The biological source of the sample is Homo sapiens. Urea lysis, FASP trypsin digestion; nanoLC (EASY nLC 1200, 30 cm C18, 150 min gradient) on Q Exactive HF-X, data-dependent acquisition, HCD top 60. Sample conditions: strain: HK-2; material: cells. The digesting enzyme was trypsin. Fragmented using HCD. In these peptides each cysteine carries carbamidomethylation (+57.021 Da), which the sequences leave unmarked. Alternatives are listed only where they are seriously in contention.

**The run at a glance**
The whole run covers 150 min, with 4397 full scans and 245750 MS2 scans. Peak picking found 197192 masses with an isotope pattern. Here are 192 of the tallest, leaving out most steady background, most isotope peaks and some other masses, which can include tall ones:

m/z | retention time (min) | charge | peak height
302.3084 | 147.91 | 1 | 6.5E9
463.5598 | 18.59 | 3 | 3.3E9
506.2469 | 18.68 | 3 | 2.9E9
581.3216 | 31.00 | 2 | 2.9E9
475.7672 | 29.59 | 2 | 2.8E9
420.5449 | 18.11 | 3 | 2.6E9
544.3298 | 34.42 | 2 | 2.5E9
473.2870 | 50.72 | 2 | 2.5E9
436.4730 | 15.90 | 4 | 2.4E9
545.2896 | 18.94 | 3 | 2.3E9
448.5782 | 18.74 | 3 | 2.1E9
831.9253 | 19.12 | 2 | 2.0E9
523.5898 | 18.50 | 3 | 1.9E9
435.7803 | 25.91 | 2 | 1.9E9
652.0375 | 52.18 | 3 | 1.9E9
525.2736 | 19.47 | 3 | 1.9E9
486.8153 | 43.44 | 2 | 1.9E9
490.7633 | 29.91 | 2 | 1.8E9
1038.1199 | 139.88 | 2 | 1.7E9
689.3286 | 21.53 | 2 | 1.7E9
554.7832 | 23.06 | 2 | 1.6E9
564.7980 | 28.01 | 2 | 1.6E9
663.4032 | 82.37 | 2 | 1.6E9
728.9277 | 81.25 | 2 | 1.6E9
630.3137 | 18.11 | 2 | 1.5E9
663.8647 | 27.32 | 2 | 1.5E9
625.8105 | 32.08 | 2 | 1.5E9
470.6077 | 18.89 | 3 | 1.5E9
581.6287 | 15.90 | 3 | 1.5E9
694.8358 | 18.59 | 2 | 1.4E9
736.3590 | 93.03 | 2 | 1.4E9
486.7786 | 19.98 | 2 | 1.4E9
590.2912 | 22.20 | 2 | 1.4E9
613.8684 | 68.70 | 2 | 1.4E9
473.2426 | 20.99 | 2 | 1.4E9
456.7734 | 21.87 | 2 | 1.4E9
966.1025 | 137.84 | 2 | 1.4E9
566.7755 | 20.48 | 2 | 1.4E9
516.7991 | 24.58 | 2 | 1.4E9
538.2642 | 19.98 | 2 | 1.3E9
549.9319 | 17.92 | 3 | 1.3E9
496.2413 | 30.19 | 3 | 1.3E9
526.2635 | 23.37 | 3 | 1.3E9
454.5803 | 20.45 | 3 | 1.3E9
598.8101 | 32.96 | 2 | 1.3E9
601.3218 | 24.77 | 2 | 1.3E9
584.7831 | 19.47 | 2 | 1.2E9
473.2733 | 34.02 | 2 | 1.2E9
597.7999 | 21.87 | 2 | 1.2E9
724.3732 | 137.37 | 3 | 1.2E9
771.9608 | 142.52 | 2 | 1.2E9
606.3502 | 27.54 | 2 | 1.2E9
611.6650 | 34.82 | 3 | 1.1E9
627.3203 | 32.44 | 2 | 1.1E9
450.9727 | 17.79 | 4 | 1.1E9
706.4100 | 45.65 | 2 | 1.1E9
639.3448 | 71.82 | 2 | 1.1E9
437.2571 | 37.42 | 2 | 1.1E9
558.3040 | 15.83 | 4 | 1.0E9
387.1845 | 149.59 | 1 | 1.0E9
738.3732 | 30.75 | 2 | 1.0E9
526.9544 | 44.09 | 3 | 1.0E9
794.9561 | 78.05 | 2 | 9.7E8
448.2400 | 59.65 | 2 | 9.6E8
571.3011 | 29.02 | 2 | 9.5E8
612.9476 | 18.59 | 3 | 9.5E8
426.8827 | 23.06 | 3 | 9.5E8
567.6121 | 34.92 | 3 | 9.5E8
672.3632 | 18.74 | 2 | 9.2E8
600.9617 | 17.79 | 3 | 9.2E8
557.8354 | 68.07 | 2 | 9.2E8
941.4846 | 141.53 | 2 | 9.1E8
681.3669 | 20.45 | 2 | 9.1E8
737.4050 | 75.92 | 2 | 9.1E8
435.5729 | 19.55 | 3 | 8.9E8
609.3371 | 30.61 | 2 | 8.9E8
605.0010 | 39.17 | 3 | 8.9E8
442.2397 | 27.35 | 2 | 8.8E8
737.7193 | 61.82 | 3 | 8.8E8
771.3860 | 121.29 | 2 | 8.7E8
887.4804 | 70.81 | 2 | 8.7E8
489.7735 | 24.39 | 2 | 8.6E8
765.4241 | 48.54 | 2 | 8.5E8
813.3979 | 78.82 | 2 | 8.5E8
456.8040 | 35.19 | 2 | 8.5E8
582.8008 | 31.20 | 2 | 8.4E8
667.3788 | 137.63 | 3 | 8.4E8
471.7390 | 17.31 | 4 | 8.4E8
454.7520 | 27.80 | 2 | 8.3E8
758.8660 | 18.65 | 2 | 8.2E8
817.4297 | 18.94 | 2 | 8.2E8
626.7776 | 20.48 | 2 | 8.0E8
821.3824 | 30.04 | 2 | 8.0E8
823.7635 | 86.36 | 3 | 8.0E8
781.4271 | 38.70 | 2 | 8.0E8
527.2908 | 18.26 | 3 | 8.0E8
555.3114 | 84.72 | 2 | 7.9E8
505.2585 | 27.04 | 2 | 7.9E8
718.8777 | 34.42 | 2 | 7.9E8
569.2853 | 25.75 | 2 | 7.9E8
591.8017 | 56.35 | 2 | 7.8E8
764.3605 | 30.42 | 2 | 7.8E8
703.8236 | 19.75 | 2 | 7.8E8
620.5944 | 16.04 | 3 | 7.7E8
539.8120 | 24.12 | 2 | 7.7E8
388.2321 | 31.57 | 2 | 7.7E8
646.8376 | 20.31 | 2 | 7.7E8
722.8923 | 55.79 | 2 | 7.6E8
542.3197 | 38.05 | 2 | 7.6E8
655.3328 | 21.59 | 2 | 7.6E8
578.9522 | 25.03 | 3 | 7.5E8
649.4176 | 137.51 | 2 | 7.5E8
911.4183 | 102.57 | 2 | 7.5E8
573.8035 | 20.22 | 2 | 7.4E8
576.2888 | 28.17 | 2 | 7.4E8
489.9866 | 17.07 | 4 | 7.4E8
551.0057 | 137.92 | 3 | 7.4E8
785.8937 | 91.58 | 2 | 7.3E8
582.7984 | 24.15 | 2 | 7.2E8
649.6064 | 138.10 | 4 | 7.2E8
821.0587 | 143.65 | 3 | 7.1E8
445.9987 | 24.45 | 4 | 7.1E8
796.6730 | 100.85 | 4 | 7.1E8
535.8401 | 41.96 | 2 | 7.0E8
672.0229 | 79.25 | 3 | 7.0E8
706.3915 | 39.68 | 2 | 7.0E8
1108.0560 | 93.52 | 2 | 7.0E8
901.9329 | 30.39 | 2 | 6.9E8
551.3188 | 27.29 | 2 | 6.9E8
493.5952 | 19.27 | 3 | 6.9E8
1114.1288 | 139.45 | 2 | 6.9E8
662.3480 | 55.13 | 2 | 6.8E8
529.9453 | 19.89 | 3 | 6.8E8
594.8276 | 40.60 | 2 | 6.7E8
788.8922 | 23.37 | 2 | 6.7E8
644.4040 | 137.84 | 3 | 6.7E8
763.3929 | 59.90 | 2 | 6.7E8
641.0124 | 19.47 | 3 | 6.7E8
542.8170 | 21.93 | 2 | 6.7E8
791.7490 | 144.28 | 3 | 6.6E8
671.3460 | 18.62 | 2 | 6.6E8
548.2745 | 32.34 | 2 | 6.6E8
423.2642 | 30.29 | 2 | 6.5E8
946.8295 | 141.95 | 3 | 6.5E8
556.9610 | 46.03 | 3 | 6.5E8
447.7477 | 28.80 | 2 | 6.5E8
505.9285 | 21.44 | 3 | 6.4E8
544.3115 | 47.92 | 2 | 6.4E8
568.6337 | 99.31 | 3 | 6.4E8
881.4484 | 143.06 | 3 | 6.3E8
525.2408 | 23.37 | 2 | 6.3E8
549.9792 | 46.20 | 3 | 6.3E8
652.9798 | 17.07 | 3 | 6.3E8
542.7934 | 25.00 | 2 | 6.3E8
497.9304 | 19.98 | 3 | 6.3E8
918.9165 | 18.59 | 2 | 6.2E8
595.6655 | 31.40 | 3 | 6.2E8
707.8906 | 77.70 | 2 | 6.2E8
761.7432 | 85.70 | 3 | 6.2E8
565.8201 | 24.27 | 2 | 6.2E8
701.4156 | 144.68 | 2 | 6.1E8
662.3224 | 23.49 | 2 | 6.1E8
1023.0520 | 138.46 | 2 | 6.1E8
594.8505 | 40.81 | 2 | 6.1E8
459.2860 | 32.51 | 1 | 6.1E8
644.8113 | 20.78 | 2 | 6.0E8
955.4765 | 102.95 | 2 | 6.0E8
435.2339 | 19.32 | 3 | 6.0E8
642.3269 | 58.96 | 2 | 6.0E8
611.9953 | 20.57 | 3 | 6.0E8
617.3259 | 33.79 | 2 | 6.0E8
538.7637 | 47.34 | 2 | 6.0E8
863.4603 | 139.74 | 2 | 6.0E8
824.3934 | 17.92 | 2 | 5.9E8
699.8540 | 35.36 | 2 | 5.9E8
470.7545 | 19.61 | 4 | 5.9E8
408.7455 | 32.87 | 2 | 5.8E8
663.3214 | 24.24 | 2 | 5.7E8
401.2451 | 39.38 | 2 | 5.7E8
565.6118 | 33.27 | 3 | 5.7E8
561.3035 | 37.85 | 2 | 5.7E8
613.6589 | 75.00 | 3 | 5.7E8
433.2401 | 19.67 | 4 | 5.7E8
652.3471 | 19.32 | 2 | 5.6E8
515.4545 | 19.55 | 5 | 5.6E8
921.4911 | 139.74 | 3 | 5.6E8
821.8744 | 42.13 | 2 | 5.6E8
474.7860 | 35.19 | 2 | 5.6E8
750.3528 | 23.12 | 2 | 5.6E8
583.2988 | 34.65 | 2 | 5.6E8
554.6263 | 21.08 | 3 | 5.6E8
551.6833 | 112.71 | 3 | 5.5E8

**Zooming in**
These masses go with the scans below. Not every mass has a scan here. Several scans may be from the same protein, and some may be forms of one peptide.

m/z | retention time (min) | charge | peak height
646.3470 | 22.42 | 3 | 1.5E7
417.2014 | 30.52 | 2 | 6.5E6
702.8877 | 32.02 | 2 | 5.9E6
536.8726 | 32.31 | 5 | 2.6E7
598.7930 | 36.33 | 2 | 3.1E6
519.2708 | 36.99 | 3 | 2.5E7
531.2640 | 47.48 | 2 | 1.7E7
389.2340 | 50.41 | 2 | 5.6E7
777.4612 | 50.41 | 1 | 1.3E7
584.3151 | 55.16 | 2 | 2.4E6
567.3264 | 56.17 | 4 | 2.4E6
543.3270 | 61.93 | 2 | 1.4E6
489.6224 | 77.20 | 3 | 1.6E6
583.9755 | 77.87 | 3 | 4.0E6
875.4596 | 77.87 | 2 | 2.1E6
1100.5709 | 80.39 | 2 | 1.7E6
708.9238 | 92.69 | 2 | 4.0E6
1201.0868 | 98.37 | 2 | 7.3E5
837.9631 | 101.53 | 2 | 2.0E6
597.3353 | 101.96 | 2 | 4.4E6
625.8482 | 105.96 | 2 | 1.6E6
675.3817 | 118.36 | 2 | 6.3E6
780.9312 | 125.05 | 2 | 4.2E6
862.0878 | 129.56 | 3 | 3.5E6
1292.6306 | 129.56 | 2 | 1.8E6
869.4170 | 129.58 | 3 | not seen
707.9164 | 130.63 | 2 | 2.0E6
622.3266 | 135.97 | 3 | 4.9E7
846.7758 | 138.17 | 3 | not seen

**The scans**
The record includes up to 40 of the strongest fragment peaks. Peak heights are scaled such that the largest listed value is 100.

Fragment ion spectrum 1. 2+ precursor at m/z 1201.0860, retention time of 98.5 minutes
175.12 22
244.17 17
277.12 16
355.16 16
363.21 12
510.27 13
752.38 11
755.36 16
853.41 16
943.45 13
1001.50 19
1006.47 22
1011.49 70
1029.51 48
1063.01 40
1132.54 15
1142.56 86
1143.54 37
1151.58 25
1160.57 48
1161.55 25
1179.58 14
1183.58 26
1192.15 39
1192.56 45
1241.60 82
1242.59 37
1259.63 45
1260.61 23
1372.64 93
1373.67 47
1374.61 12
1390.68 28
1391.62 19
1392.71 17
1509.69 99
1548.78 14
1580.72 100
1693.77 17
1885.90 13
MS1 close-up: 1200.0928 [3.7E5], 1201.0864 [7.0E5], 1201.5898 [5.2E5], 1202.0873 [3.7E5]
Candidate: FELGSSSIAHMVMGTTNQFSTR
Est. probability: 99%
Source protein: Endoplasmic reticulum aminopeptidase 1 (ERAP1, Q9NZ08)
Assigned peaks:
175.12 22 y1+
244.17 17 none
277.12 16 b2+
355.16 16 none
363.21 12 y3+
510.27 13 y4+
752.38 11 y6+
755.36 16 y13++
853.41 16 y7+
943.45 13 none
1001.50 19 none
1006.47 22 y19++
1011.49 70 y9+
1029.51 48 b10+
1063.01 40 y20++
1132.54 15 none
1142.56 86 b11-H2O+
1143.54 37 none
1151.58 25 none
1160.57 48 none
1161.55 25 none
1179.58 14 none
1183.58 26 none
1192.15 39 none
1192.56 45 p-NH3++
1241.60 82 y11+
1242.59 37 none
1259.63 45 b12+
1260.61 23 none
1372.64 93 y12+
1373.67 47 none
1374.61 12 none
1390.68 28 b13+
1391.62 19 none
1392.71 17 none
1509.69 99 y13+
1548.78 14 none
1580.72 100 y14+
1693.77 17 none
1885.90 13 none

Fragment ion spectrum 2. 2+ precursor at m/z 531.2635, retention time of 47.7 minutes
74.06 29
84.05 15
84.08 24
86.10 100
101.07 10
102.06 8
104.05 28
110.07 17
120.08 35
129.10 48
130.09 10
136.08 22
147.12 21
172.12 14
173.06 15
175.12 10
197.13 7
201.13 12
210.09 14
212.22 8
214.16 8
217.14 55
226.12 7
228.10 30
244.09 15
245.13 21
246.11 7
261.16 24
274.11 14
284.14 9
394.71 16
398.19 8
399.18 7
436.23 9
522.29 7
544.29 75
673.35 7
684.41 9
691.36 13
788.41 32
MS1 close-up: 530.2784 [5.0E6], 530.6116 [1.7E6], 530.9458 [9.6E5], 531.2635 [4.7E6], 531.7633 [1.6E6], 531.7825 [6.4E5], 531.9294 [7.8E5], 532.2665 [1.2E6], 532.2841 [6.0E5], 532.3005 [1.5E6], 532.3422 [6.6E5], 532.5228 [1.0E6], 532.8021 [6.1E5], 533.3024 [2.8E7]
Candidate: DGTPFPWNK
Est. probability: 99%
Source protein: Endoplasmic reticulum aminopeptidase 1 (ERAP1, Q9NZ08)
Assigned peaks:
74.06 29 Imm-T
84.05 15 none
84.08 24 Imm-K-NH3
86.10 100 none
101.07 10 none
102.06 8 none
104.05 28 none
110.07 17 none
120.08 35 Imm-F
129.10 48 y1-H2O+
130.09 10 y1-NH3+
136.08 22 none
147.12 21 y1+
172.12 14 none
173.06 15 b2+
175.12 10 none
197.13 7 none
201.13 12 none
210.09 14 none
212.22 8 none
214.16 8 none
217.14 55 none
226.12 7 none
228.10 30 none
244.09 15 none
245.13 21 none
246.11 7 a3+
261.16 24 y2+
274.11 14 b3+
284.14 9 none
394.71 16 y6++
398.19 8 none
399.18 7 none
436.23 9 y7-H2O++
522.29 7 none
544.29 75 y4+
673.35 7 none
684.41 9 none
691.36 13 y5+
788.41 32 y6+

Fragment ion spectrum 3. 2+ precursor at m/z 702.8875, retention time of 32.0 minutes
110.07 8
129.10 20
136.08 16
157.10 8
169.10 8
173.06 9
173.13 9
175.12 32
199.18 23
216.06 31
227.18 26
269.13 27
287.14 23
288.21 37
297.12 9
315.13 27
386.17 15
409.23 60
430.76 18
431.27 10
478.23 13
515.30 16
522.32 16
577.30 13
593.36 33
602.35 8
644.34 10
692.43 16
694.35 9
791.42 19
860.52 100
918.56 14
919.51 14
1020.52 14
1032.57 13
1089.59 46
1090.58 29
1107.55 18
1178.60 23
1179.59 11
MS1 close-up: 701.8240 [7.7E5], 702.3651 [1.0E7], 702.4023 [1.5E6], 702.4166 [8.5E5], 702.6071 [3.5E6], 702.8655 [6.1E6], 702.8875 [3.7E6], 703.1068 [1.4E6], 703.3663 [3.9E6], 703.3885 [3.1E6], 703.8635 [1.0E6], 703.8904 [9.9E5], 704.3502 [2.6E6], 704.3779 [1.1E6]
Candidate: ILASTQFEPTAAR
Est. probability: 99%
Source protein: Endoplasmic reticulum aminopeptidase 1 (ERAP1, Q9NZ08)
Assigned peaks:
110.07 8 none
129.10 20 none
136.08 16 none
157.10 8 none
169.10 8 none
173.06 9 none
173.13 9 none
175.12 32 y1+
199.18 23 a2+
216.06 31 none
227.18 26 b2+
269.13 27 none
287.14 23 none
288.21 37 none
297.12 9 none
315.13 27 none
386.17 15 none
409.23 60 none
430.76 18 none
431.27 10 none
478.23 13 none
515.30 16 y5+
522.32 16 none
577.30 13 none
593.36 33 none
602.35 8 none
644.34 10 y6+
692.43 16 none
694.35 9 none
791.42 19 y7+
860.52 100 none
918.56 14 none
919.51 14 none
1020.52 14 y9+
1032.57 13 none
1089.59 46 none
1090.58 29 none
1107.55 18 y10+
1178.60 23 y11+
1179.59 11 none

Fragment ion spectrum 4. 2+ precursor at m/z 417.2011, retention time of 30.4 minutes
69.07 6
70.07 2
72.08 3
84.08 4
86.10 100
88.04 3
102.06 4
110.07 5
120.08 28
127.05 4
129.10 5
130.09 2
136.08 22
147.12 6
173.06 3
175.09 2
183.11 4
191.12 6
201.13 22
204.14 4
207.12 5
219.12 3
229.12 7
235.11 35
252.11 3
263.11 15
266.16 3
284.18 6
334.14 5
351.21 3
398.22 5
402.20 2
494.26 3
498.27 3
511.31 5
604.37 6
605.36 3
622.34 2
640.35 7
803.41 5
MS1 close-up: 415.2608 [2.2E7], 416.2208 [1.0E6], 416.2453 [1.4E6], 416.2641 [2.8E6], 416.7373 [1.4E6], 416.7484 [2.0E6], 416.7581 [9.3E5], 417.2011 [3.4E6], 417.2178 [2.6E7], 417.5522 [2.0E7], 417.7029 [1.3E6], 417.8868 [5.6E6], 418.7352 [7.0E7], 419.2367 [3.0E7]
Candidate: GDYFFGK
Est. probability: 80%
Lower-ranked matches: other 20%
Source protein: Endoplasmic reticulum aminopeptidase 1 (ERAP1, Q9NZ08), if the peptide is right
Assigned peaks:
69.07 6 none
70.07 2 none
72.08 3 none
84.08 4 Imm-K-NH3
86.10 100 none
88.04 3 Imm-D
102.06 4 none
110.07 5 none
120.08 28 Imm-F
127.05 4 none
129.10 5 y1-H2O+
130.09 2 y1-NH3+
136.08 22 Imm-Y
147.12 6 y1+
173.06 3 b2+
175.09 2 none
183.11 4 none
191.12 6 none
201.13 22 none
204.14 4 y2+
207.12 5 none
219.12 3 none
229.12 7 none
235.11 35 none
252.11 3 none
263.11 15 none
266.16 3 none
284.18 6 none
334.14 5 none
351.21 3 y3+
398.22 5 none
402.20 2 none
494.26 3 none
498.27 3 y4+
511.31 5 none
604.37 6 none
605.36 3 none
622.34 2 none
640.35 7 none
803.41 5 none

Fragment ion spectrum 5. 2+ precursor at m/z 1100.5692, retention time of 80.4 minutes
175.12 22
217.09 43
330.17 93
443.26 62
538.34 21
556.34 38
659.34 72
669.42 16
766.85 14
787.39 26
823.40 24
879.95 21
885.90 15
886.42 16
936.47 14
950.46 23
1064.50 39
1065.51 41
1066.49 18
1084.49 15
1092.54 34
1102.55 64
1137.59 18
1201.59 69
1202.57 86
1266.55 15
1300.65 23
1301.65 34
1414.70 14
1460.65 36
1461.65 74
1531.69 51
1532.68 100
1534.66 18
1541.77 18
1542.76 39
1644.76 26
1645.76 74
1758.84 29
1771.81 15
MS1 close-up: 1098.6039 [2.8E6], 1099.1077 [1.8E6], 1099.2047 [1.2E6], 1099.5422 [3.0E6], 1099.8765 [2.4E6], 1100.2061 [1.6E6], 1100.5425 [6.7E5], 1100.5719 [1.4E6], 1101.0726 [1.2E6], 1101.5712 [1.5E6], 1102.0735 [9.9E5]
Candidate: SQ(deam)LLLLACVHNYQPCVQR
Est. probability: 98%
Source protein: Endoplasmic reticulum aminopeptidase 1 (ERAP1, Q9NZ08)
Assigned peaks:
175.12 22 y1+
217.09 43 b2+
330.17 93 b3+
443.26 62 b4+
538.34 21 b5-H2O+
556.34 38 b5+
659.34 72 y5+
669.42 16 b6+
766.85 14 none
787.39 26 y6+
823.40 24 none
879.95 21 none
885.90 15 none
886.42 16 none
936.47 14 none
950.46 23 y7+
1064.50 39 y8+
1065.51 41 y8+ iso1
1066.49 18 none
1084.49 15 none
1092.54 34 none
1102.55 64 none
1137.59 18 none
1201.59 69 y9+
1202.57 86 none
1266.55 15 none
1300.65 23 y10+
1301.65 34 y10+ iso1
1414.70 14 none
1460.65 36 y11+
1461.65 74 none
1531.69 51 y12+
1532.68 100 none
1534.66 18 none
1541.77 18 b13+
1542.76 39 none
1644.76 26 y13+
1645.76 74 none
1758.84 29 none
1771.81 15 none

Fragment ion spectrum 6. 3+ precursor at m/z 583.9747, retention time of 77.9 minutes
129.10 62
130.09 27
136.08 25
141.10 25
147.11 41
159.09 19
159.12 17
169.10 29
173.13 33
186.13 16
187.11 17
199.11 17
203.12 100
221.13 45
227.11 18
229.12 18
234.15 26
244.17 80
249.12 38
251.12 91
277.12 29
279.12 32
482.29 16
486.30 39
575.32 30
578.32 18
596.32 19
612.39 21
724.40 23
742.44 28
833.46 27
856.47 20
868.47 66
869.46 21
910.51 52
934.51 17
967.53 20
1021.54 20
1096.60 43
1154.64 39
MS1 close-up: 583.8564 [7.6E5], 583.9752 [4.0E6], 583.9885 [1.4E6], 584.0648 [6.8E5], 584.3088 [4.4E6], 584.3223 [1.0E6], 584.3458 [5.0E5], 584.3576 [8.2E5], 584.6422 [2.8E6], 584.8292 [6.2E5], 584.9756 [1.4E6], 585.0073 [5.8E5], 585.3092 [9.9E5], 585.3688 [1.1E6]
Candidate: FMEFVSVSVTHPELK
Est. probability: 90%
Source protein: Endoplasmic reticulum aminopeptidase 1 (ERAP1, Q9NZ08)
Assigned peaks:
129.10 62 y1-H2O+
130.09 27 y1-NH3+
136.08 25 none
141.10 25 none
147.11 41 y1+
159.09 19 none
159.12 17 none
169.10 29 none
173.13 33 none
186.13 16 none
187.11 17 none
199.11 17 none
203.12 100 none
221.13 45 none
227.11 18 none
229.12 18 none
234.15 26 none
244.17 80 none
249.12 38 none
251.12 91 a2+
277.12 29 none
279.12 32 b2+
482.29 16 none
486.30 39 y4+
575.32 30 none
578.32 18 none
596.32 19 none
612.39 21 none
724.40 23 y6+
742.44 28 none
833.46 27 none
856.47 20 none
868.47 66 none
869.46 21 none
910.51 52 y8+
934.51 17 none
967.53 20 none
1021.54 20 none
1096.60 43 y10+
1154.64 39 none

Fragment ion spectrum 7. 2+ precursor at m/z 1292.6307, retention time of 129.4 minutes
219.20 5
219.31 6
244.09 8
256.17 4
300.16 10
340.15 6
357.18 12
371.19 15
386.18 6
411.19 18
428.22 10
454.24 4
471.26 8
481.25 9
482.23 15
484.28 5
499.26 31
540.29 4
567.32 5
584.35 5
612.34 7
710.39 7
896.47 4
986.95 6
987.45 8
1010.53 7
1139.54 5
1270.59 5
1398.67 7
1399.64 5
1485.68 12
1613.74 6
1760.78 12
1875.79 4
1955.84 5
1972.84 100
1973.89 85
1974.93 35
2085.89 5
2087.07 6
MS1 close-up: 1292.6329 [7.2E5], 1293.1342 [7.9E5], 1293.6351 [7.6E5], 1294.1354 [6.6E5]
Candidate: QDLAAIPDFQSGAMENWGLTTYR
Est. probability: 99%
Source protein: Endoplasmic reticulum aminopeptidase 1 (ERAP1, Q9NZ08)
Assigned peaks:
219.20 5 none
219.31 6 none
244.09 8 b2+
256.17 4 int(LAA)
300.16 10 int(DLA)
340.15 6 b3-NH3+
357.18 12 b3+
371.19 15 int(DLAA)
386.18 6 none
411.19 18 b4-NH3+
428.22 10 b4+
454.24 4 none
471.26 8 a5+
481.25 9 b5-H2O+
482.23 15 b5-NH3+
484.28 5 none
499.26 31 b5+
540.29 4 y4+
567.32 5 none
584.35 5 none
612.34 7 b6+
710.39 7 y6+
896.47 4 y7+
986.95 6 y17++
987.45 8 y17++ iso1
1010.53 7 y8+
1139.54 5 y9+
1270.59 5 y10+
1398.67 7 y12+
1399.64 5 none
1485.68 12 y13+
1613.74 6 y14+
1760.78 12 y15+
1875.79 4 none
1955.84 5 y17-NH3+
1972.84 100 none
1973.89 85 none
1974.93 35 none
2085.89 5 none
2087.07 6 none

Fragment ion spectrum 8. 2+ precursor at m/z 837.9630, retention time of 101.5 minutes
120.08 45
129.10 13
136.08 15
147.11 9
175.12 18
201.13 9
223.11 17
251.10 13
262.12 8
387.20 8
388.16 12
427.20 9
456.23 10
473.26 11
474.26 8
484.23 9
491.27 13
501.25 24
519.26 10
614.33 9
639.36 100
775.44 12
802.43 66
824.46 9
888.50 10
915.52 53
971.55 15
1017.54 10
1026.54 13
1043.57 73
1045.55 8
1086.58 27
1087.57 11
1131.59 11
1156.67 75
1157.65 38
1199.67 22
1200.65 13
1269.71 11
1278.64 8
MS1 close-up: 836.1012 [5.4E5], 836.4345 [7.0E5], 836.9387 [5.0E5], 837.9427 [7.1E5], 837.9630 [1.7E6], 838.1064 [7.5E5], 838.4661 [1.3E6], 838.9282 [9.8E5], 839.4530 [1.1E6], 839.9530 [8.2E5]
Candidate: GGFGSIIQLYPGGGPVR
Est. probability: 99%
Source protein: tRNA (adenine(58)-N(1))-methyltransferase non-catalytic subunit TRM6 (TRMT6, Q9UJA5)
Assigned peaks:
120.08 45 Imm-F
129.10 13 none
136.08 15 Imm-Y
147.11 9 none
175.12 18 y1+
201.13 9 int(SI)
223.11 17 none
251.10 13 none
262.12 8 b3+
387.20 8 none
388.16 12 b5-H2O+
427.20 9 none
456.23 10 none
473.26 11 none
474.26 8 none
484.23 9 none
491.27 13 a6+
501.25 24 b6-H2O+
519.26 10 b6+
614.33 9 b7-H2O+
639.36 100 y7+
775.44 12 none
802.43 66 y8+
824.46 9 none
888.50 10 none
915.52 53 y9+
971.55 15 none
1017.54 10 none
1026.54 13 y10-NH3+
1043.57 73 y10+
1045.55 8 none
1086.58 27 none
1087.57 11 none
1131.59 11 none
1156.67 75 y11+
1157.65 38 none
1199.67 22 none
1200.65 13 none
1269.71 11 none
1278.64 8 none

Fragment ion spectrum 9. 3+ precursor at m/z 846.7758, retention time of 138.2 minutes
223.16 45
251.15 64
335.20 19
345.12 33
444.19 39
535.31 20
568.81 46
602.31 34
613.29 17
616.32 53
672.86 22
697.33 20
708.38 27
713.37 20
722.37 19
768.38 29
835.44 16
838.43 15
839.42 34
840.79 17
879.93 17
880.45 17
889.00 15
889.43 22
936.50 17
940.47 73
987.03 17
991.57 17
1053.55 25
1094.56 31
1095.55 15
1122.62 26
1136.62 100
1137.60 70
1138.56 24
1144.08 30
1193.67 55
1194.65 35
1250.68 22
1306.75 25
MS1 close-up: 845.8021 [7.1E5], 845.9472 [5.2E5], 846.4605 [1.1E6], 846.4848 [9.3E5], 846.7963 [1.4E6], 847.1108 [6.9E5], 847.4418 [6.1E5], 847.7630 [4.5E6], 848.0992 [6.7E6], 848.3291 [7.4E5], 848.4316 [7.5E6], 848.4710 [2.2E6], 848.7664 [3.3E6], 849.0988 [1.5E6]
Candidate: LHQEQLSSLTQAHEEALSSLTSK via the M+1 peak
Est. probability: 30%
Lower-ranked matches: other 70%
Source protein: Coiled-coil alpha-helical rod protein 1 (CCHCR1, Q8TD31), if the peptide is right
Assigned peaks:
223.16 45 a2+
251.15 64 b2+
335.20 19 y3+
345.12 33 none
444.19 39 none
535.31 20 y5+
568.81 46 none
602.31 34 none
613.29 17 none
616.32 53 none
672.86 22 none
697.33 20 none
708.38 27 none
713.37 20 none
722.37 19 none
768.38 29 none
835.44 16 none
838.43 15 none
839.42 34 none
840.79 17 none
879.93 17 none
880.45 17 none
889.00 15 none
889.43 22 none
936.50 17 none
940.47 73 none
987.03 17 none
991.57 17 none
1053.55 25 none
1094.56 31 none
1095.55 15 none
1122.62 26 none
1136.62 100 none
1137.60 70 b10+
1138.56 24 none
1144.08 30 y21++
1193.67 55 none
1194.65 35 none
1250.68 22 none
1306.75 25 none

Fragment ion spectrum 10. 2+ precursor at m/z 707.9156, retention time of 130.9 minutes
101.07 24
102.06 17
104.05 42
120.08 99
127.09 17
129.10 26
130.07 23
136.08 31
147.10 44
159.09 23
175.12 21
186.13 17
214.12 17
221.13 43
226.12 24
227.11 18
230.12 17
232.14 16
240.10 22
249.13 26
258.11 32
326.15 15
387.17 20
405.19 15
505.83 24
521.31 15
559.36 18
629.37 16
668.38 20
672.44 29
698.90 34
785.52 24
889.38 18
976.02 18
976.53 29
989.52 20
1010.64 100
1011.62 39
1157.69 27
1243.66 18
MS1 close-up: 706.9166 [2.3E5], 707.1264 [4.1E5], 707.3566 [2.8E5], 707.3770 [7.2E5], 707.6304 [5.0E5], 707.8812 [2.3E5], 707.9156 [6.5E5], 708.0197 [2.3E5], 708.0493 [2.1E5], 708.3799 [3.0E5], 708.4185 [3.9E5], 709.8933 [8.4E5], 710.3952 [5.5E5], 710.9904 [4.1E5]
Candidate: QEFPQILTLIGR
Est. probability: 99%
Source protein: Endoplasmic reticulum aminopeptidase 1 (ERAP1, Q9NZ08)
Assigned peaks:
101.07 24 a1+
102.06 17 Imm-E
104.05 42 none
120.08 99 Imm-F
127.09 17 none
129.10 26 none
130.07 23 none
136.08 31 none
147.10 44 none
159.09 23 none
175.12 21 y1+
186.13 17 none
214.12 17 none
221.13 43 none
226.12 24 int(PQ)
227.11 18 none
230.12 17 a2+
232.14 16 y2+
240.10 22 b2-H2O+
249.13 26 none
258.11 32 b2+
326.15 15 none
387.17 20 b3-H2O+
405.19 15 none
505.83 24 y9++
521.31 15 none
559.36 18 y5+
629.37 16 none
668.38 20 none
672.44 29 y6+
698.90 34 p-H2O++
785.52 24 y7+
889.38 18 none
976.02 18 none
976.53 29 none
989.52 20 none
1010.64 100 y9+
1011.62 39 none
1157.69 27 y10+
1243.66 18 none

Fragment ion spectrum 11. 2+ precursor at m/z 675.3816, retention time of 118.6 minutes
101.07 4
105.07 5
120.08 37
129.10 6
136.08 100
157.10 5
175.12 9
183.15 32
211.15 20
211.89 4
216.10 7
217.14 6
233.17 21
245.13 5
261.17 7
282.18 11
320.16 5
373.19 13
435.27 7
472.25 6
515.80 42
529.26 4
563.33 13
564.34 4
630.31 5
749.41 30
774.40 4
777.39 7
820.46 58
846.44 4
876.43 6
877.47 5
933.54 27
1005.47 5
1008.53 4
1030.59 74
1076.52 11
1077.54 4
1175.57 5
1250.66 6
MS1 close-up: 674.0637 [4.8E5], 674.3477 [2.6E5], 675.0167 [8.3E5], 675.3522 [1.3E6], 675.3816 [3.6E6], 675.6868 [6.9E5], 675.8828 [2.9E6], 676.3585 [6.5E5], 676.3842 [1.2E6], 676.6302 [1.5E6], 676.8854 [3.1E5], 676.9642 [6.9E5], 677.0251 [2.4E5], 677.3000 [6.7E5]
Candidate: VGYPLAWQFLR
Est. probability: 99%
Source protein: Endoplasmic reticulum aminopeptidase 1 (ERAP1, Q9NZ08)
Assigned peaks:
101.07 4 Imm-Q
105.07 5 none
120.08 37 Imm-F
129.10 6 a2+
136.08 100 Imm-Y
157.10 5 b2+
175.12 9 y1+
183.15 32 int(PL-CO)
211.15 20 int(PL)
211.89 4 none
216.10 7 none
217.14 6 none
233.17 21 none
245.13 5 none
261.17 7 none
282.18 11 int(PLA)
320.16 5 b3+
373.19 13 none
435.27 7 y3+
472.25 6 none
515.80 42 y8++
529.26 4 none
563.33 13 y4+
564.34 4 none
630.31 5 none
749.41 30 y5+
774.40 4 none
777.39 7 none
820.46 58 y6+
846.44 4 none
876.43 6 none
877.47 5 none
933.54 27 y7+
1005.47 5 none
1008.53 4 none
1030.59 74 y8+
1076.52 11 none
1077.54 4 none
1175.57 5 none
1250.66 6 y10+

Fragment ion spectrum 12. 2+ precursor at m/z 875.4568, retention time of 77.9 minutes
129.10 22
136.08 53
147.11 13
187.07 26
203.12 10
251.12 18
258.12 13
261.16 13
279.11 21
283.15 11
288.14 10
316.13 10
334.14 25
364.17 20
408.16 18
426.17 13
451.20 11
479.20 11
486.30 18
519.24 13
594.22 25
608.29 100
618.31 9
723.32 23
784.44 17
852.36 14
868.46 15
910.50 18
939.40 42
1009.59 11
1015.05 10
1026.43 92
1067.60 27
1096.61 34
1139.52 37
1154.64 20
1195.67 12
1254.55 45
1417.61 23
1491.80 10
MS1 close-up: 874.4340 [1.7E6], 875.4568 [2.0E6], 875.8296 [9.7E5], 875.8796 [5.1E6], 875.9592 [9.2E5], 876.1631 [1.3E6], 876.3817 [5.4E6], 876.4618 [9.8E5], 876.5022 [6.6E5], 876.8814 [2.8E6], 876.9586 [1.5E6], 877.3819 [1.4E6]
Same neutral mass as scan 6, at another charge and at about the same time. The peaks in common include that scan's y1+, y4+, y8+ and y10+.
Candidate: FMEFVSVSVTHPELK
Est. probability: 99%
Source protein: Endoplasmic reticulum aminopeptidase 1 (ERAP1, Q9NZ08)
Assigned peaks:
129.10 22 y1-H2O+
136.08 53 none
147.11 13 y1+
187.07 26 none
203.12 10 none
251.12 18 a2+
258.12 13 none
261.16 13 none
279.11 21 none
283.15 11 none
288.14 10 none
316.13 10 none
334.14 25 none
364.17 20 none
408.16 18 b3+
426.17 13 none
451.20 11 none
479.20 11 none
486.30 18 y4+
519.24 13 none
594.22 25 none
608.29 100 none
618.31 9 none
723.32 23 b6-H2O+
784.44 17 none
852.36 14 none
868.46 15 none
910.50 18 y8+
939.40 42 none
1009.59 11 y9+
1015.05 10 none
1026.43 92 none
1067.60 27 none
1096.61 34 y10+
1139.52 37 none
1154.64 20 none
1195.67 12 y11+
1254.55 45 none
1417.61 23 none
1491.80 10 none
Looks chimeric with: EGFYDLSSEDPFGCK/2 at m/z 875.88, with 187.07 [b2+] | 334.14 [b3+] | 364.17 [y3+] | 608.29 [y5+] | 852.36 [y7+] | 939.40 [y8+] | 1026.43 [y9+] | 1139.52 [y10+] | 1254.55 [y11+] | 1417.61 [y12+]

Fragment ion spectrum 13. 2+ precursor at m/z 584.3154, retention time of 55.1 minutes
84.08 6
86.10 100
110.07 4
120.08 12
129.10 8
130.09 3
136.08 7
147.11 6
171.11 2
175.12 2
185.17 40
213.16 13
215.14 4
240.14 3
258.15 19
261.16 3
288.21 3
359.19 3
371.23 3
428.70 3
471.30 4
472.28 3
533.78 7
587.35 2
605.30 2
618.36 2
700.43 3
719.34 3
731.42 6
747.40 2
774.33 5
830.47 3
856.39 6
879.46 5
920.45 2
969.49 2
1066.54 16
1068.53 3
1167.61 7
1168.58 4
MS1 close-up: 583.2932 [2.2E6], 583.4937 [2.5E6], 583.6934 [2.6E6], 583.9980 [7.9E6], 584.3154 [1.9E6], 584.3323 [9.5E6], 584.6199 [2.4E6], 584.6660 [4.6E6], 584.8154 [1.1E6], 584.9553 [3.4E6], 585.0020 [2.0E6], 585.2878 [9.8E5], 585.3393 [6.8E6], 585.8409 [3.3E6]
Candidate: SGLYEFPLNK
Est. probability: 99%
Source protein: tRNA (adenine(58)-N(1))-methyltransferase non-catalytic subunit TRM6 (TRMT6, Q9UJA5)
Assigned peaks:
84.08 6 Imm-K-NH3
86.10 100 Imm-L/I
110.07 4 none
120.08 12 Imm-F
129.10 8 y1-H2O+
130.09 3 y1-NH3+
136.08 7 Imm-Y
147.11 6 y1+
171.11 2 int(GL)
175.12 2 none
185.17 40 none
213.16 13 none
215.14 4 none
240.14 3 b3-H2O+
258.15 19 b3+
261.16 3 y2+
288.21 3 none
359.19 3 none
371.23 3 none
428.70 3 none
471.30 4 y4+
472.28 3 none
533.78 7 none
587.35 2 none
605.30 2 none
618.36 2 y5+
700.43 3 none
719.34 3 none
731.42 6 none
747.40 2 y6+
774.33 5 none
830.47 3 none
856.39 6 none
879.46 5 none
920.45 2 none
969.49 2 none
1066.54 16 none
1068.53 3 none
1167.61 7 none
1168.58 4 none

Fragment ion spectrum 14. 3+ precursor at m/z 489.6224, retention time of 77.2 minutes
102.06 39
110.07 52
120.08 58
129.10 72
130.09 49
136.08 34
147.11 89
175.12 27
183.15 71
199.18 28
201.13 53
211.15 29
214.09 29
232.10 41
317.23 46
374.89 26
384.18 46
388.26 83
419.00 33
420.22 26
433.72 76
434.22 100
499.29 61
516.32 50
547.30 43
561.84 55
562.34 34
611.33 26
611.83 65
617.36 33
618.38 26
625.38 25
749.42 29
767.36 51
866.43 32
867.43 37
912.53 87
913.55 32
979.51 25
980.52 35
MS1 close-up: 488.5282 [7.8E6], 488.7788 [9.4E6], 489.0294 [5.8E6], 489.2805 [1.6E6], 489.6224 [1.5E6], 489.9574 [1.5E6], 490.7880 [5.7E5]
Candidate: SGSLPLSSLTHVLR
Est. probability: 90%
Source protein: Origin recognition complex subunit 2 (ORC2, Q13416)
Assigned peaks:
102.06 39 none
110.07 52 Imm-H
120.08 58 none
129.10 72 none
130.09 49 none
136.08 34 none
147.11 89 none
175.12 27 y1+
183.15 71 none
199.18 28 none
201.13 53 none
211.15 29 none
214.09 29 b3-H2O+
232.10 41 b3+
317.23 46 none
374.89 26 none
384.18 46 none
388.26 83 none
419.00 33 none
420.22 26 none
433.72 76 none
434.22 100 none
499.29 61 none
516.32 50 none
547.30 43 none
561.84 55 y10++
562.34 34 none
611.33 26 none
611.83 65 none
617.36 33 none
618.38 26 y11++
625.38 25 y5+
749.42 29 none
767.36 51 none
866.43 32 none
867.43 37 none
912.53 87 y8+
913.55 32 none
979.51 25 none
980.52 35 none

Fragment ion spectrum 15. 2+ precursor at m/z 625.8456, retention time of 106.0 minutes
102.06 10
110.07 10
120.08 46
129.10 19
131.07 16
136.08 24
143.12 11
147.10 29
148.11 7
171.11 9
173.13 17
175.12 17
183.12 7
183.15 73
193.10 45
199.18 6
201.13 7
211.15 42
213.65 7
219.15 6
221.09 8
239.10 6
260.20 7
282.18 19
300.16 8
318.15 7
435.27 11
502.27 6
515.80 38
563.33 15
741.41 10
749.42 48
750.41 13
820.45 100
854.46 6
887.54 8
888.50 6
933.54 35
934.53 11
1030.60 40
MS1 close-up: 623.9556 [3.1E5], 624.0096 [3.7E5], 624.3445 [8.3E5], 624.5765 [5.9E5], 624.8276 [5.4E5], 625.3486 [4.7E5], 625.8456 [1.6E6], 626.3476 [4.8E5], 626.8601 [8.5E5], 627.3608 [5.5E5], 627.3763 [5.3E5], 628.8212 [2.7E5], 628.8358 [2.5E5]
Against scan 11, the neutral mass is about 99.07 Da lighter. The peaks in common include that scan's y1+, y3+, y4+, y5+, y6+, y7+, y8+ and y8++. Shifted by that mass: that scan's b3+ to 221.09 (b2+ here).
Candidate: GYPLAWQFLR
Est. probability: 99%
Source protein: Endoplasmic reticulum aminopeptidase 1 (ERAP1, Q9NZ08)
Assigned peaks:
102.06 10 none
110.07 10 none
120.08 46 Imm-F
129.10 19 none
131.07 16 none
136.08 24 Imm-Y
143.12 11 none
147.10 29 none
148.11 7 none
171.11 9 none
173.13 17 none
175.12 17 y1+
183.12 7 none
183.15 73 int(PL-CO)
193.10 45 a2+
199.18 6 none
201.13 7 none
211.15 42 int(PL)
213.65 7 none
219.15 6 none
221.09 8 b2+
239.10 6 none
260.20 7 none
282.18 19 int(PLA)
300.16 8 none
318.15 7 b3+
435.27 11 y3+
502.27 6 b5+
515.80 38 y8++
563.33 15 y4+
741.41 10 none
749.42 48 y5+
750.41 13 none
820.45 100 y6+
854.46 6 none
887.54 8 none
888.50 6 none
933.54 35 y7+
934.53 11 none
1030.60 40 y8+

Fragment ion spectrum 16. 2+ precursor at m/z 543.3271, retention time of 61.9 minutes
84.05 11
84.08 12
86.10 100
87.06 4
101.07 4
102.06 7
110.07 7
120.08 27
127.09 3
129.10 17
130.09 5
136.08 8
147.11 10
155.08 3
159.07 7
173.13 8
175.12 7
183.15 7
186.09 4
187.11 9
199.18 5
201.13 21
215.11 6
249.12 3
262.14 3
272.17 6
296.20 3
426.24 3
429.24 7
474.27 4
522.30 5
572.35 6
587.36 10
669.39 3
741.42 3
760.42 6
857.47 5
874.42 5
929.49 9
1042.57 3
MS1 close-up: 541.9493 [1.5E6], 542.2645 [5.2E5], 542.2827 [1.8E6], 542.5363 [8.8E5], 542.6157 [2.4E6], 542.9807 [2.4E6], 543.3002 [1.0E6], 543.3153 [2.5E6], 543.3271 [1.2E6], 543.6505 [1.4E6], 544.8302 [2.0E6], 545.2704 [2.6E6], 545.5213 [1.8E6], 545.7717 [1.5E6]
Candidate: SLGLQLEVAR
Est. probability: 70%
Lower-ranked matches: other 30%
Source protein: Coiled-coil alpha-helical rod protein 1 (CCHCR1, Q8TD31), if the peptide is right
Assigned peaks:
84.05 11 Imm-E-H2O
84.08 12 none
86.10 100 Imm-L/I
87.06 4 none
101.07 4 Imm-Q
102.06 7 Imm-E
110.07 7 none
120.08 27 none
127.09 3 none
129.10 17 none
130.09 5 none
136.08 8 none
147.11 10 none
155.08 3 none
159.07 7 none
173.13 8 a2+
175.12 7 y1+
183.15 7 none
186.09 4 none
187.11 9 none
199.18 5 none
201.13 21 b2+
215.11 6 none
249.12 3 none
262.14 3 none
272.17 6 none
296.20 3 none
426.24 3 none
429.24 7 none
474.27 4 y4+
522.30 5 none
572.35 6 none
587.36 10 y5+
669.39 3 none
741.42 3 b7+
760.42 6 none
857.47 5 none
874.42 5 none
929.49 9 none
1042.57 3 none

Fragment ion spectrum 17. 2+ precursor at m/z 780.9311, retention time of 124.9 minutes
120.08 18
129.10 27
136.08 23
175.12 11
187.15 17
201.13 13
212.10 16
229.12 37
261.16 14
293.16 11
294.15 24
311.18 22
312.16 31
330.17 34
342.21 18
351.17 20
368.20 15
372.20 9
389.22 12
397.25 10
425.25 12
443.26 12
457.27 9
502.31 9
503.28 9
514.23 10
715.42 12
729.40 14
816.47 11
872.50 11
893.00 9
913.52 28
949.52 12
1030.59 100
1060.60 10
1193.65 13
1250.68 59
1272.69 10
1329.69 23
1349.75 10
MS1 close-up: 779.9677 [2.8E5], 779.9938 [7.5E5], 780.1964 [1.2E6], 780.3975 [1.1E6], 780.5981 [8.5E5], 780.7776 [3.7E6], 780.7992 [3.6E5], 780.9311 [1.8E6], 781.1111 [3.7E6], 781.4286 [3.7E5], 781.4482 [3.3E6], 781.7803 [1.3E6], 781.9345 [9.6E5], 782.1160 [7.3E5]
Compared with scan 11, this peptide measures about 211.10 Da heavier. Shared peaks include that scan's y1+, y8+ and y10+. Moved by the same mass: scan 11's b2+ to 368.20 (b4+ here).
Candidate: NPVGYPLAWQFLR
Est. probability: 90%
Source protein: Endoplasmic reticulum aminopeptidase 1 (ERAP1, Q9NZ08)
Assigned peaks:
120.08 18 Imm-F
129.10 27 none
136.08 23 Imm-Y
175.12 11 y1+
187.15 17 none
201.13 13 none
212.10 16 b2+
229.12 37 none
261.16 14 int(FL)
293.16 11 b3-H2O+
294.15 24 b3-NH3+
311.18 22 b3+
312.16 31 none
330.17 34 none
342.21 18 none
351.17 20 b4-NH3+
368.20 15 b4+
372.20 9 none
389.22 12 none
397.25 10 none
425.25 12 none
443.26 12 none
457.27 9 none
502.31 9 none
503.28 9 none
514.23 10 b5-NH3+
715.42 12 none
729.40 14 none
816.47 11 none
872.50 11 none
893.00 9 none
913.52 28 none
949.52 12 none
1030.59 100 y8+
1060.60 10 none
1193.65 13 none
1250.68 59 y10+
1272.69 10 none
1329.69 23 none
1349.75 10 y11+

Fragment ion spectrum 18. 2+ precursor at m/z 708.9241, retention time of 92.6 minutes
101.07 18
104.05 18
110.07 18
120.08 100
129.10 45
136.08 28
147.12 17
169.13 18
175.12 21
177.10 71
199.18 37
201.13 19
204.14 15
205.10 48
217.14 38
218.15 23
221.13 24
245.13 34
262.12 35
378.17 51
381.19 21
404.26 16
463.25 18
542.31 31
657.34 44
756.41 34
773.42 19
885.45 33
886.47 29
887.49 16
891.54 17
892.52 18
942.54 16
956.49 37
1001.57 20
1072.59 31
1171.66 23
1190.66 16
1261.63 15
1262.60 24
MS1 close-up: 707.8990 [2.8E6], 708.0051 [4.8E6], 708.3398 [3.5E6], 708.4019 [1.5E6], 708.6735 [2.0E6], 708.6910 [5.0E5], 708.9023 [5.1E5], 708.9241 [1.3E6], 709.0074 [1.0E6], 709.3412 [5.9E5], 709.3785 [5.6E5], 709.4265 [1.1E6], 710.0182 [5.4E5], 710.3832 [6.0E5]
Candidate: LINNAFQLVSIGK
Est. probability: 50%
Lower-ranked matches: other 50%
Source protein: Endoplasmic reticulum aminopeptidase 1 (ERAP1, Q9NZ08), if the peptide is right
Assigned peaks:
101.07 18 Imm-Q
104.05 18 none
110.07 18 none
120.08 100 Imm-F
129.10 45 y1-H2O+
136.08 28 none
147.12 17 none
169.13 18 none
175.12 21 none
177.10 71 none
199.18 37 a2+
201.13 19 none
204.14 15 y2+
205.10 48 none
217.14 38 none
218.15 23 none
221.13 24 none
245.13 34 none
262.12 35 none
378.17 51 none
381.19 21 none
404.26 16 none
463.25 18 none
542.31 31 none
657.34 44 none
756.41 34 none
773.42 19 none
885.45 33 none
886.47 29 none
887.49 16 none
891.54 17 y8+
892.52 18 none
942.54 16 none
956.49 37 none
1001.57 20 none
1072.59 31 none
1171.66 23 none
1190.66 16 y11+
1261.63 15 none
1262.60 24 none

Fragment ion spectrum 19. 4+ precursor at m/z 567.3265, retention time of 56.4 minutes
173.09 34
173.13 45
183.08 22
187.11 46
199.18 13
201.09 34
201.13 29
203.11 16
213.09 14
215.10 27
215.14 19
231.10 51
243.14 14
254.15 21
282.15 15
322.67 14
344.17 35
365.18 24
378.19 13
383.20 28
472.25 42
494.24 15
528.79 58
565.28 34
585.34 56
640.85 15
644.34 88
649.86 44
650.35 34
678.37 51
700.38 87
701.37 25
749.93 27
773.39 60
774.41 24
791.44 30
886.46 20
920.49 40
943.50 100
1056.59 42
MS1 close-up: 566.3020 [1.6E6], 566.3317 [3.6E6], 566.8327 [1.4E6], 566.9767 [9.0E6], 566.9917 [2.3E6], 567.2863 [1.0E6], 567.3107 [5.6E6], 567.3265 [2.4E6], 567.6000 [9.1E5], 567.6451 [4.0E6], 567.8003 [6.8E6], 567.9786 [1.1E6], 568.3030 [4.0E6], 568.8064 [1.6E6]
Candidate: LDAELQLSARLIQQEVGRAR
Est. probability: 60%
Lower-ranked matches: other 40%
Source protein: Coiled-coil alpha-helical rod protein 1 (CCHCR1, Q8TD31), if the peptide is right
Assigned peaks:
173.09 34 none
173.13 45 none
183.08 22 none
187.11 46 none
199.18 13 none
201.09 34 none
201.13 29 a2+
203.11 16 none
213.09 14 none
215.10 27 none
215.14 19 none
231.10 51 none
243.14 14 none
254.15 21 none
282.15 15 b3-H2O+
322.67 14 none
344.17 35 none
365.18 24 none
378.19 13 none
383.20 28 none
472.25 42 y8++
494.24 15 none
528.79 58 y9++
565.28 34 none
585.34 56 y10++
640.85 15 none
644.34 88 none
649.86 44 none
650.35 34 none
678.37 51 none
700.38 87 none
701.37 25 none
749.93 27 none
773.39 60 none
774.41 24 none
791.44 30 none
886.46 20 none
920.49 40 none
943.50 100 y8+
1056.59 42 y9+

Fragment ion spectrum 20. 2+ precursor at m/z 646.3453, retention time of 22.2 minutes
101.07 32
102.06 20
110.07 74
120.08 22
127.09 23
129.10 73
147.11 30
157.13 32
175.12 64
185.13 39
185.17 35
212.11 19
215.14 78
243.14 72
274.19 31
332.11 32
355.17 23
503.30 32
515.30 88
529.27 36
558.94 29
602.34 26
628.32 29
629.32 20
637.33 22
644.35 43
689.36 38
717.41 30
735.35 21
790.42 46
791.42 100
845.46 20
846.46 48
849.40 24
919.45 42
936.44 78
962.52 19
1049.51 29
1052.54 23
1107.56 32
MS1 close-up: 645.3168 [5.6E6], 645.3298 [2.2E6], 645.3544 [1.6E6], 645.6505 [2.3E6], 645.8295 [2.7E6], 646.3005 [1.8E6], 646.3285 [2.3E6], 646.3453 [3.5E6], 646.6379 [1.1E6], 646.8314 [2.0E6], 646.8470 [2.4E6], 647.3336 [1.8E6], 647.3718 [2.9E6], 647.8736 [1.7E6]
Relative to scan 3, the neutral mass is about 113.08 Da lighter. The peaks in common include that scan's y1+, y5+, y6+, y7+ and y10+.
Candidate: LASTQFEPTAAR
Est. probability: 99%
Source protein: Endoplasmic reticulum aminopeptidase 1 (ERAP1, Q9NZ08)
Assigned peaks:
101.07 32 Imm-Q
102.06 20 Imm-E
110.07 74 none
120.08 22 Imm-F
127.09 23 none
129.10 73 none
147.11 30 none
157.13 32 a2+
175.12 64 y1+
185.13 39 b2+
185.17 35 none
212.11 19 none
215.14 78 none
243.14 72 none
274.19 31 none
332.11 32 none
355.17 23 none
503.30 32 none
515.30 88 y5+
529.27 36 none
558.94 29 none
602.34 26 none
628.32 29 none
629.32 20 none
637.33 22 none
644.35 43 y6+
689.36 38 none
717.41 30 none
735.35 21 none
790.42 46 none
791.42 100 y7+
845.46 20 none
846.46 48 none
849.40 24 none
919.45 42 none
936.44 78 none
962.52 19 none
1049.51 29 none
1052.54 23 none
1107.56 32 y10+

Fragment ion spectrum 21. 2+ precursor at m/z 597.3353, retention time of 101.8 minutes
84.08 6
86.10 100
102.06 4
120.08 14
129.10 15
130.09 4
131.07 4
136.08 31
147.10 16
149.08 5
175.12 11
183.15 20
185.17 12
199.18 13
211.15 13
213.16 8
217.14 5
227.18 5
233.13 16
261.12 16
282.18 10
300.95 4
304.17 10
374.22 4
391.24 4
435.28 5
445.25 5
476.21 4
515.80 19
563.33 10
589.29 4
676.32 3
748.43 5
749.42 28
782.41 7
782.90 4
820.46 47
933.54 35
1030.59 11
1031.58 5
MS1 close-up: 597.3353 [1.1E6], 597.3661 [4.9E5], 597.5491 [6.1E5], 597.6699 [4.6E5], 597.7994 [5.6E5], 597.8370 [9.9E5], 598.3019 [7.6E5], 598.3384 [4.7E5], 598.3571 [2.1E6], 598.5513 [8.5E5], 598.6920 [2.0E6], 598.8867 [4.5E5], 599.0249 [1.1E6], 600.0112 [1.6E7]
Compared with scan 15, this peptide measures about 57.02 Da lighter. The peaks in common include scan 15's y1+, y3+, y4+, y5+, y6+, y7+, y8+ and y8++. Moved by the same mass: scan 15's b5+ to 445.25 (b4+ here).
Candidate: YPLAWQFLR
Est. probability: 99%
Source protein: Endoplasmic reticulum aminopeptidase 1 (ERAP1, Q9NZ08)
Assigned peaks:
84.08 6 none
86.10 100 Imm-L/I
102.06 4 none
120.08 14 Imm-F
129.10 15 none
130.09 4 none
131.07 4 none
136.08 31 Imm-Y
147.10 16 none
149.08 5 none
175.12 11 y1+
183.15 20 int(PL-CO)
185.17 12 none
199.18 13 none
211.15 13 int(PL)
213.16 8 none
217.14 5 none
227.18 5 none
233.13 16 a2+
261.12 16 none
282.18 10 int(PLA)
300.95 4 none
304.17 10 none
374.22 4 none
391.24 4 none
435.28 5 y3+
445.25 5 b4+
476.21 4 none
515.80 19 y8++
563.33 10 y4+
589.29 4 none
676.32 3 none
748.43 5 none
749.42 28 y5+
782.41 7 none
782.90 4 none
820.46 47 y6+
933.54 35 y7+
1030.59 11 y8+
1031.58 5 none

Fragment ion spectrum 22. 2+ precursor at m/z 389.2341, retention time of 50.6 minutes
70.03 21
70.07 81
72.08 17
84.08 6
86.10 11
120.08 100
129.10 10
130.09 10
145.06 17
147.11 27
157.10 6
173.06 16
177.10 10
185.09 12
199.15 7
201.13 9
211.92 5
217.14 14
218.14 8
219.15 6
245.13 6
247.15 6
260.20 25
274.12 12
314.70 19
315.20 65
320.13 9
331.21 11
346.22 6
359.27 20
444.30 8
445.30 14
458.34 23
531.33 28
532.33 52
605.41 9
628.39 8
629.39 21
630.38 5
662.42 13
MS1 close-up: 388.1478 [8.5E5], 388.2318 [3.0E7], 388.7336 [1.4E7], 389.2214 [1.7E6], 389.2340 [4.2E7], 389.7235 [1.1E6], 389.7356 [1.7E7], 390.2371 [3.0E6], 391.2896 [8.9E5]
Candidate: GDFVVLK
Est. probability: 99%
Source protein: tRNA (adenine(58)-N(1))-methyltransferase non-catalytic subunit TRM6 (TRMT6, Q9UJA5)
Assigned peaks:
70.03 21 none
70.07 81 none
72.08 17 Imm-V
84.08 6 Imm-K-NH3
86.10 11 Imm-L/I
120.08 100 Imm-F
129.10 10 y1-H2O+
130.09 10 y1-NH3+
145.06 17 a2+
147.11 27 y1+
157.10 6 none
173.06 16 b2+
177.10 10 none
185.09 12 none
199.15 7 none
201.13 9 none
211.92 5 none
217.14 14 none
218.14 8 none
219.15 6 none
245.13 6 none
247.15 6 none
260.20 25 y2+
274.12 12 none
314.70 19 none
315.20 65 none
320.13 9 b3+
331.21 11 none
346.22 6 int(FVV)
359.27 20 y3+
444.30 8 none
445.30 14 none
458.34 23 y4+
531.33 28 none
532.33 52 none
605.41 9 y5+
628.39 8 none
629.39 21 none
630.38 5 none
662.42 13 none

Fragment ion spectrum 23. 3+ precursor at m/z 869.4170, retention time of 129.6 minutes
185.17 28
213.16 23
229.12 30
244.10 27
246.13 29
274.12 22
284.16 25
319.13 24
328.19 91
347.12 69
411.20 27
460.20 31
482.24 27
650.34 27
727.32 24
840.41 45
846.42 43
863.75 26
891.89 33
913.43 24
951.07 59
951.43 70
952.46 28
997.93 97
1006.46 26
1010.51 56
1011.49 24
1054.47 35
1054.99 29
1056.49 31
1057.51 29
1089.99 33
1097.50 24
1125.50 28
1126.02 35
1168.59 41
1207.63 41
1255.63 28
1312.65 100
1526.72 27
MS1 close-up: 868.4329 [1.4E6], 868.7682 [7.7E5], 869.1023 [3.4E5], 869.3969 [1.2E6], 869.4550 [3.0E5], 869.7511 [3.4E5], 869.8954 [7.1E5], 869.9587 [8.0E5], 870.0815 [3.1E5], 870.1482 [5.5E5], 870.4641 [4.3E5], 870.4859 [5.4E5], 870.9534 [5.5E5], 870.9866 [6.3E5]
Candidate: QDLAAIPDFQSGAMENWGLTTYR, carrying a sodium ion in place of a proton (+21.982 Da) at an undetermined site
Est. probability: 40%
Lower-ranked matches: other 60%
Source protein: Endoplasmic reticulum aminopeptidase 1 (ERAP1, Q9NZ08), if the peptide is right
Assigned peaks:
185.17 28 none
213.16 23 none
229.12 30 none
244.10 27 b2+
246.13 29 none
274.12 22 none
284.16 25 none
319.13 24 none
328.19 91 none
347.12 69 none
411.20 27 none
460.20 31 none
482.24 27 none
650.34 27 none
727.32 24 none
840.41 45 none
846.42 43 none
863.75 26 none
891.89 33 y15++
913.43 24 none
951.07 59 none
951.43 70 none
952.46 28 none
997.93 97 y17++
1006.46 26 none
1010.51 56 y8+
1011.49 24 none
1054.47 35 y18++
1054.99 29 none
1056.49 31 none
1057.51 29 none
1089.99 33 y19++
1097.50 24 none
1125.50 28 y20++
1126.02 35 none
1168.59 41 none
1207.63 41 none
1255.63 28 none
1312.65 100 none
1526.72 27 none

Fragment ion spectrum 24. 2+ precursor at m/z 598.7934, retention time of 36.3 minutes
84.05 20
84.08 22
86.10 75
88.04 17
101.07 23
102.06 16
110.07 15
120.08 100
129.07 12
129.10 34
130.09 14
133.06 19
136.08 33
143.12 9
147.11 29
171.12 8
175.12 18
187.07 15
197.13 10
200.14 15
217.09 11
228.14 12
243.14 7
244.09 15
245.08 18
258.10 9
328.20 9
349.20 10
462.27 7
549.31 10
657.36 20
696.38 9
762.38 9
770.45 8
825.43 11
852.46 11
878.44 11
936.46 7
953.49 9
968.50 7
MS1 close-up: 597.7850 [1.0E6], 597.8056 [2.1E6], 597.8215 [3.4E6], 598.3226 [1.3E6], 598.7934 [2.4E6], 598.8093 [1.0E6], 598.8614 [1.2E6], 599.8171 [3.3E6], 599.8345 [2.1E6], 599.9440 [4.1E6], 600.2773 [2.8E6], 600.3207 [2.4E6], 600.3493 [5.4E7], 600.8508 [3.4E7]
Candidate: DQQEFSIAMK
Est. probability: 99%
Source protein: Intersectin-2 (ITSN2, Q9NZM3)
Assigned peaks:
84.05 20 Imm-E-H2O
84.08 22 Imm-K-NH3
86.10 75 Imm-L/I
88.04 17 a1+
101.07 23 Imm-Q
102.06 16 Imm-E
110.07 15 none
120.08 100 Imm-F
129.07 12 none
129.10 34 y1-H2O+
130.09 14 y1-NH3+
133.06 19 none
136.08 33 none
143.12 9 none
147.11 29 y1+
171.12 8 none
175.12 18 none
187.07 15 none
197.13 10 none
200.14 15 none
217.09 11 none
228.14 12 none
243.14 7 none
244.09 15 b2+
245.08 18 none
258.10 9 none
328.20 9 none
349.20 10 y3+
462.27 7 y4+
549.31 10 y5+
657.36 20 none
696.38 9 y6+
762.38 9 none
770.45 8 none
825.43 11 y7+
852.46 11 none
878.44 11 none
936.46 7 y8-NH3+
953.49 9 y8+
968.50 7 none

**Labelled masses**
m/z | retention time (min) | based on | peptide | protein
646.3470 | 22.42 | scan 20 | LASTQFEPTAAR | ERAP1
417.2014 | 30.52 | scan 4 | GDYFFGK (uncertain) | ERAP1, if the peptide is right
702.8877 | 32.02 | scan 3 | ILASTQFEPTAAR | ERAP1
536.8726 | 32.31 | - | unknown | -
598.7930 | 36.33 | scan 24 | DQQEFSIAMK | ITSN2
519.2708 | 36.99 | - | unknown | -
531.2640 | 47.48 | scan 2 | DGTPFPWNK | ERAP1
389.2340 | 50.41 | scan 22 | GDFVVLK | TRMT6
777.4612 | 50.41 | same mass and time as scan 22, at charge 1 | GDFVVLK | TRMT6
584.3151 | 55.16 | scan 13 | SGLYEFPLNK | TRMT6
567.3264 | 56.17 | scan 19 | LDAELQLSARLIQQEVGRAR (uncertain) | CCHCR1, if the peptide is right
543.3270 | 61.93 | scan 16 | SLGLQLEVAR (uncertain) | CCHCR1, if the peptide is right
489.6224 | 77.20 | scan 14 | SGSLPLSSLTHVLR | ORC2
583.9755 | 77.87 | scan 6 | FMEFVSVSVTHPELK | ERAP1
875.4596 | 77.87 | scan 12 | FMEFVSVSVTHPELK | ERAP1
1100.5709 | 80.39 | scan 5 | SQ(deam)LLLLACVHNYQPCVQR | ERAP1
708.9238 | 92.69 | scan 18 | LINNAFQLVSIGK (only a guess) | ERAP1, if the peptide is right
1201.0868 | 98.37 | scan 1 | FELGSSSIAHMVMGTTNQFSTR | ERAP1
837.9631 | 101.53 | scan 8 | GGFGSIIQLYPGGGPVR | TRMT6
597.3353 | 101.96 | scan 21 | YPLAWQFLR | ERAP1
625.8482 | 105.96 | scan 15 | GYPLAWQFLR | ERAP1
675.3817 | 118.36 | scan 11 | VGYPLAWQFLR | ERAP1
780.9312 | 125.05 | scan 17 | NPVGYPLAWQFLR | ERAP1
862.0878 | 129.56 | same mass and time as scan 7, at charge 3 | QDLAAIPDFQSGAMENWGLTTYR | ERAP1
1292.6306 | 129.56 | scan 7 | QDLAAIPDFQSGAMENWGLTTYR | ERAP1
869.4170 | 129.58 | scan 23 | QDLAAIPDFQSGAMENWGLTTYR plus a sodium ion in place of a proton (+21.982 Da), site not determined (only a guess) | ERAP1, if the peptide is right
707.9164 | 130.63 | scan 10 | QEFPQILTLIGR | ERAP1
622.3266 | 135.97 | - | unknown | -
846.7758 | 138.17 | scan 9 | LHQEQLSSLTQAHEEALSSLTSK via the M+1 peak (only a guess) | CCHCR1, if the peptide is right

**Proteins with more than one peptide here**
- Scans 1, 2, 3, 5, 6, 7, 10, 11, 12, 15, 17, 20 and 21: 12 peptides of Endoplasmic reticulum aminopeptidase 1 (ERAP1, Q9NZ08). These scans cover residues 43-51, 176-188, 306-328, 381-395, 729-746, 830-854 and 864-885 of its 941 residues. Scans 4, 18 and 23 may belong here too.
- Scans 8, 13 and 22: 3 peptides of tRNA (adenine(58)-N(1))-methyltransferase non-catalytic subunit TRM6 (TRMT6, Q9UJA5). These scans cover residues 23-29, 222-238 and 252-261 of its 497 residues.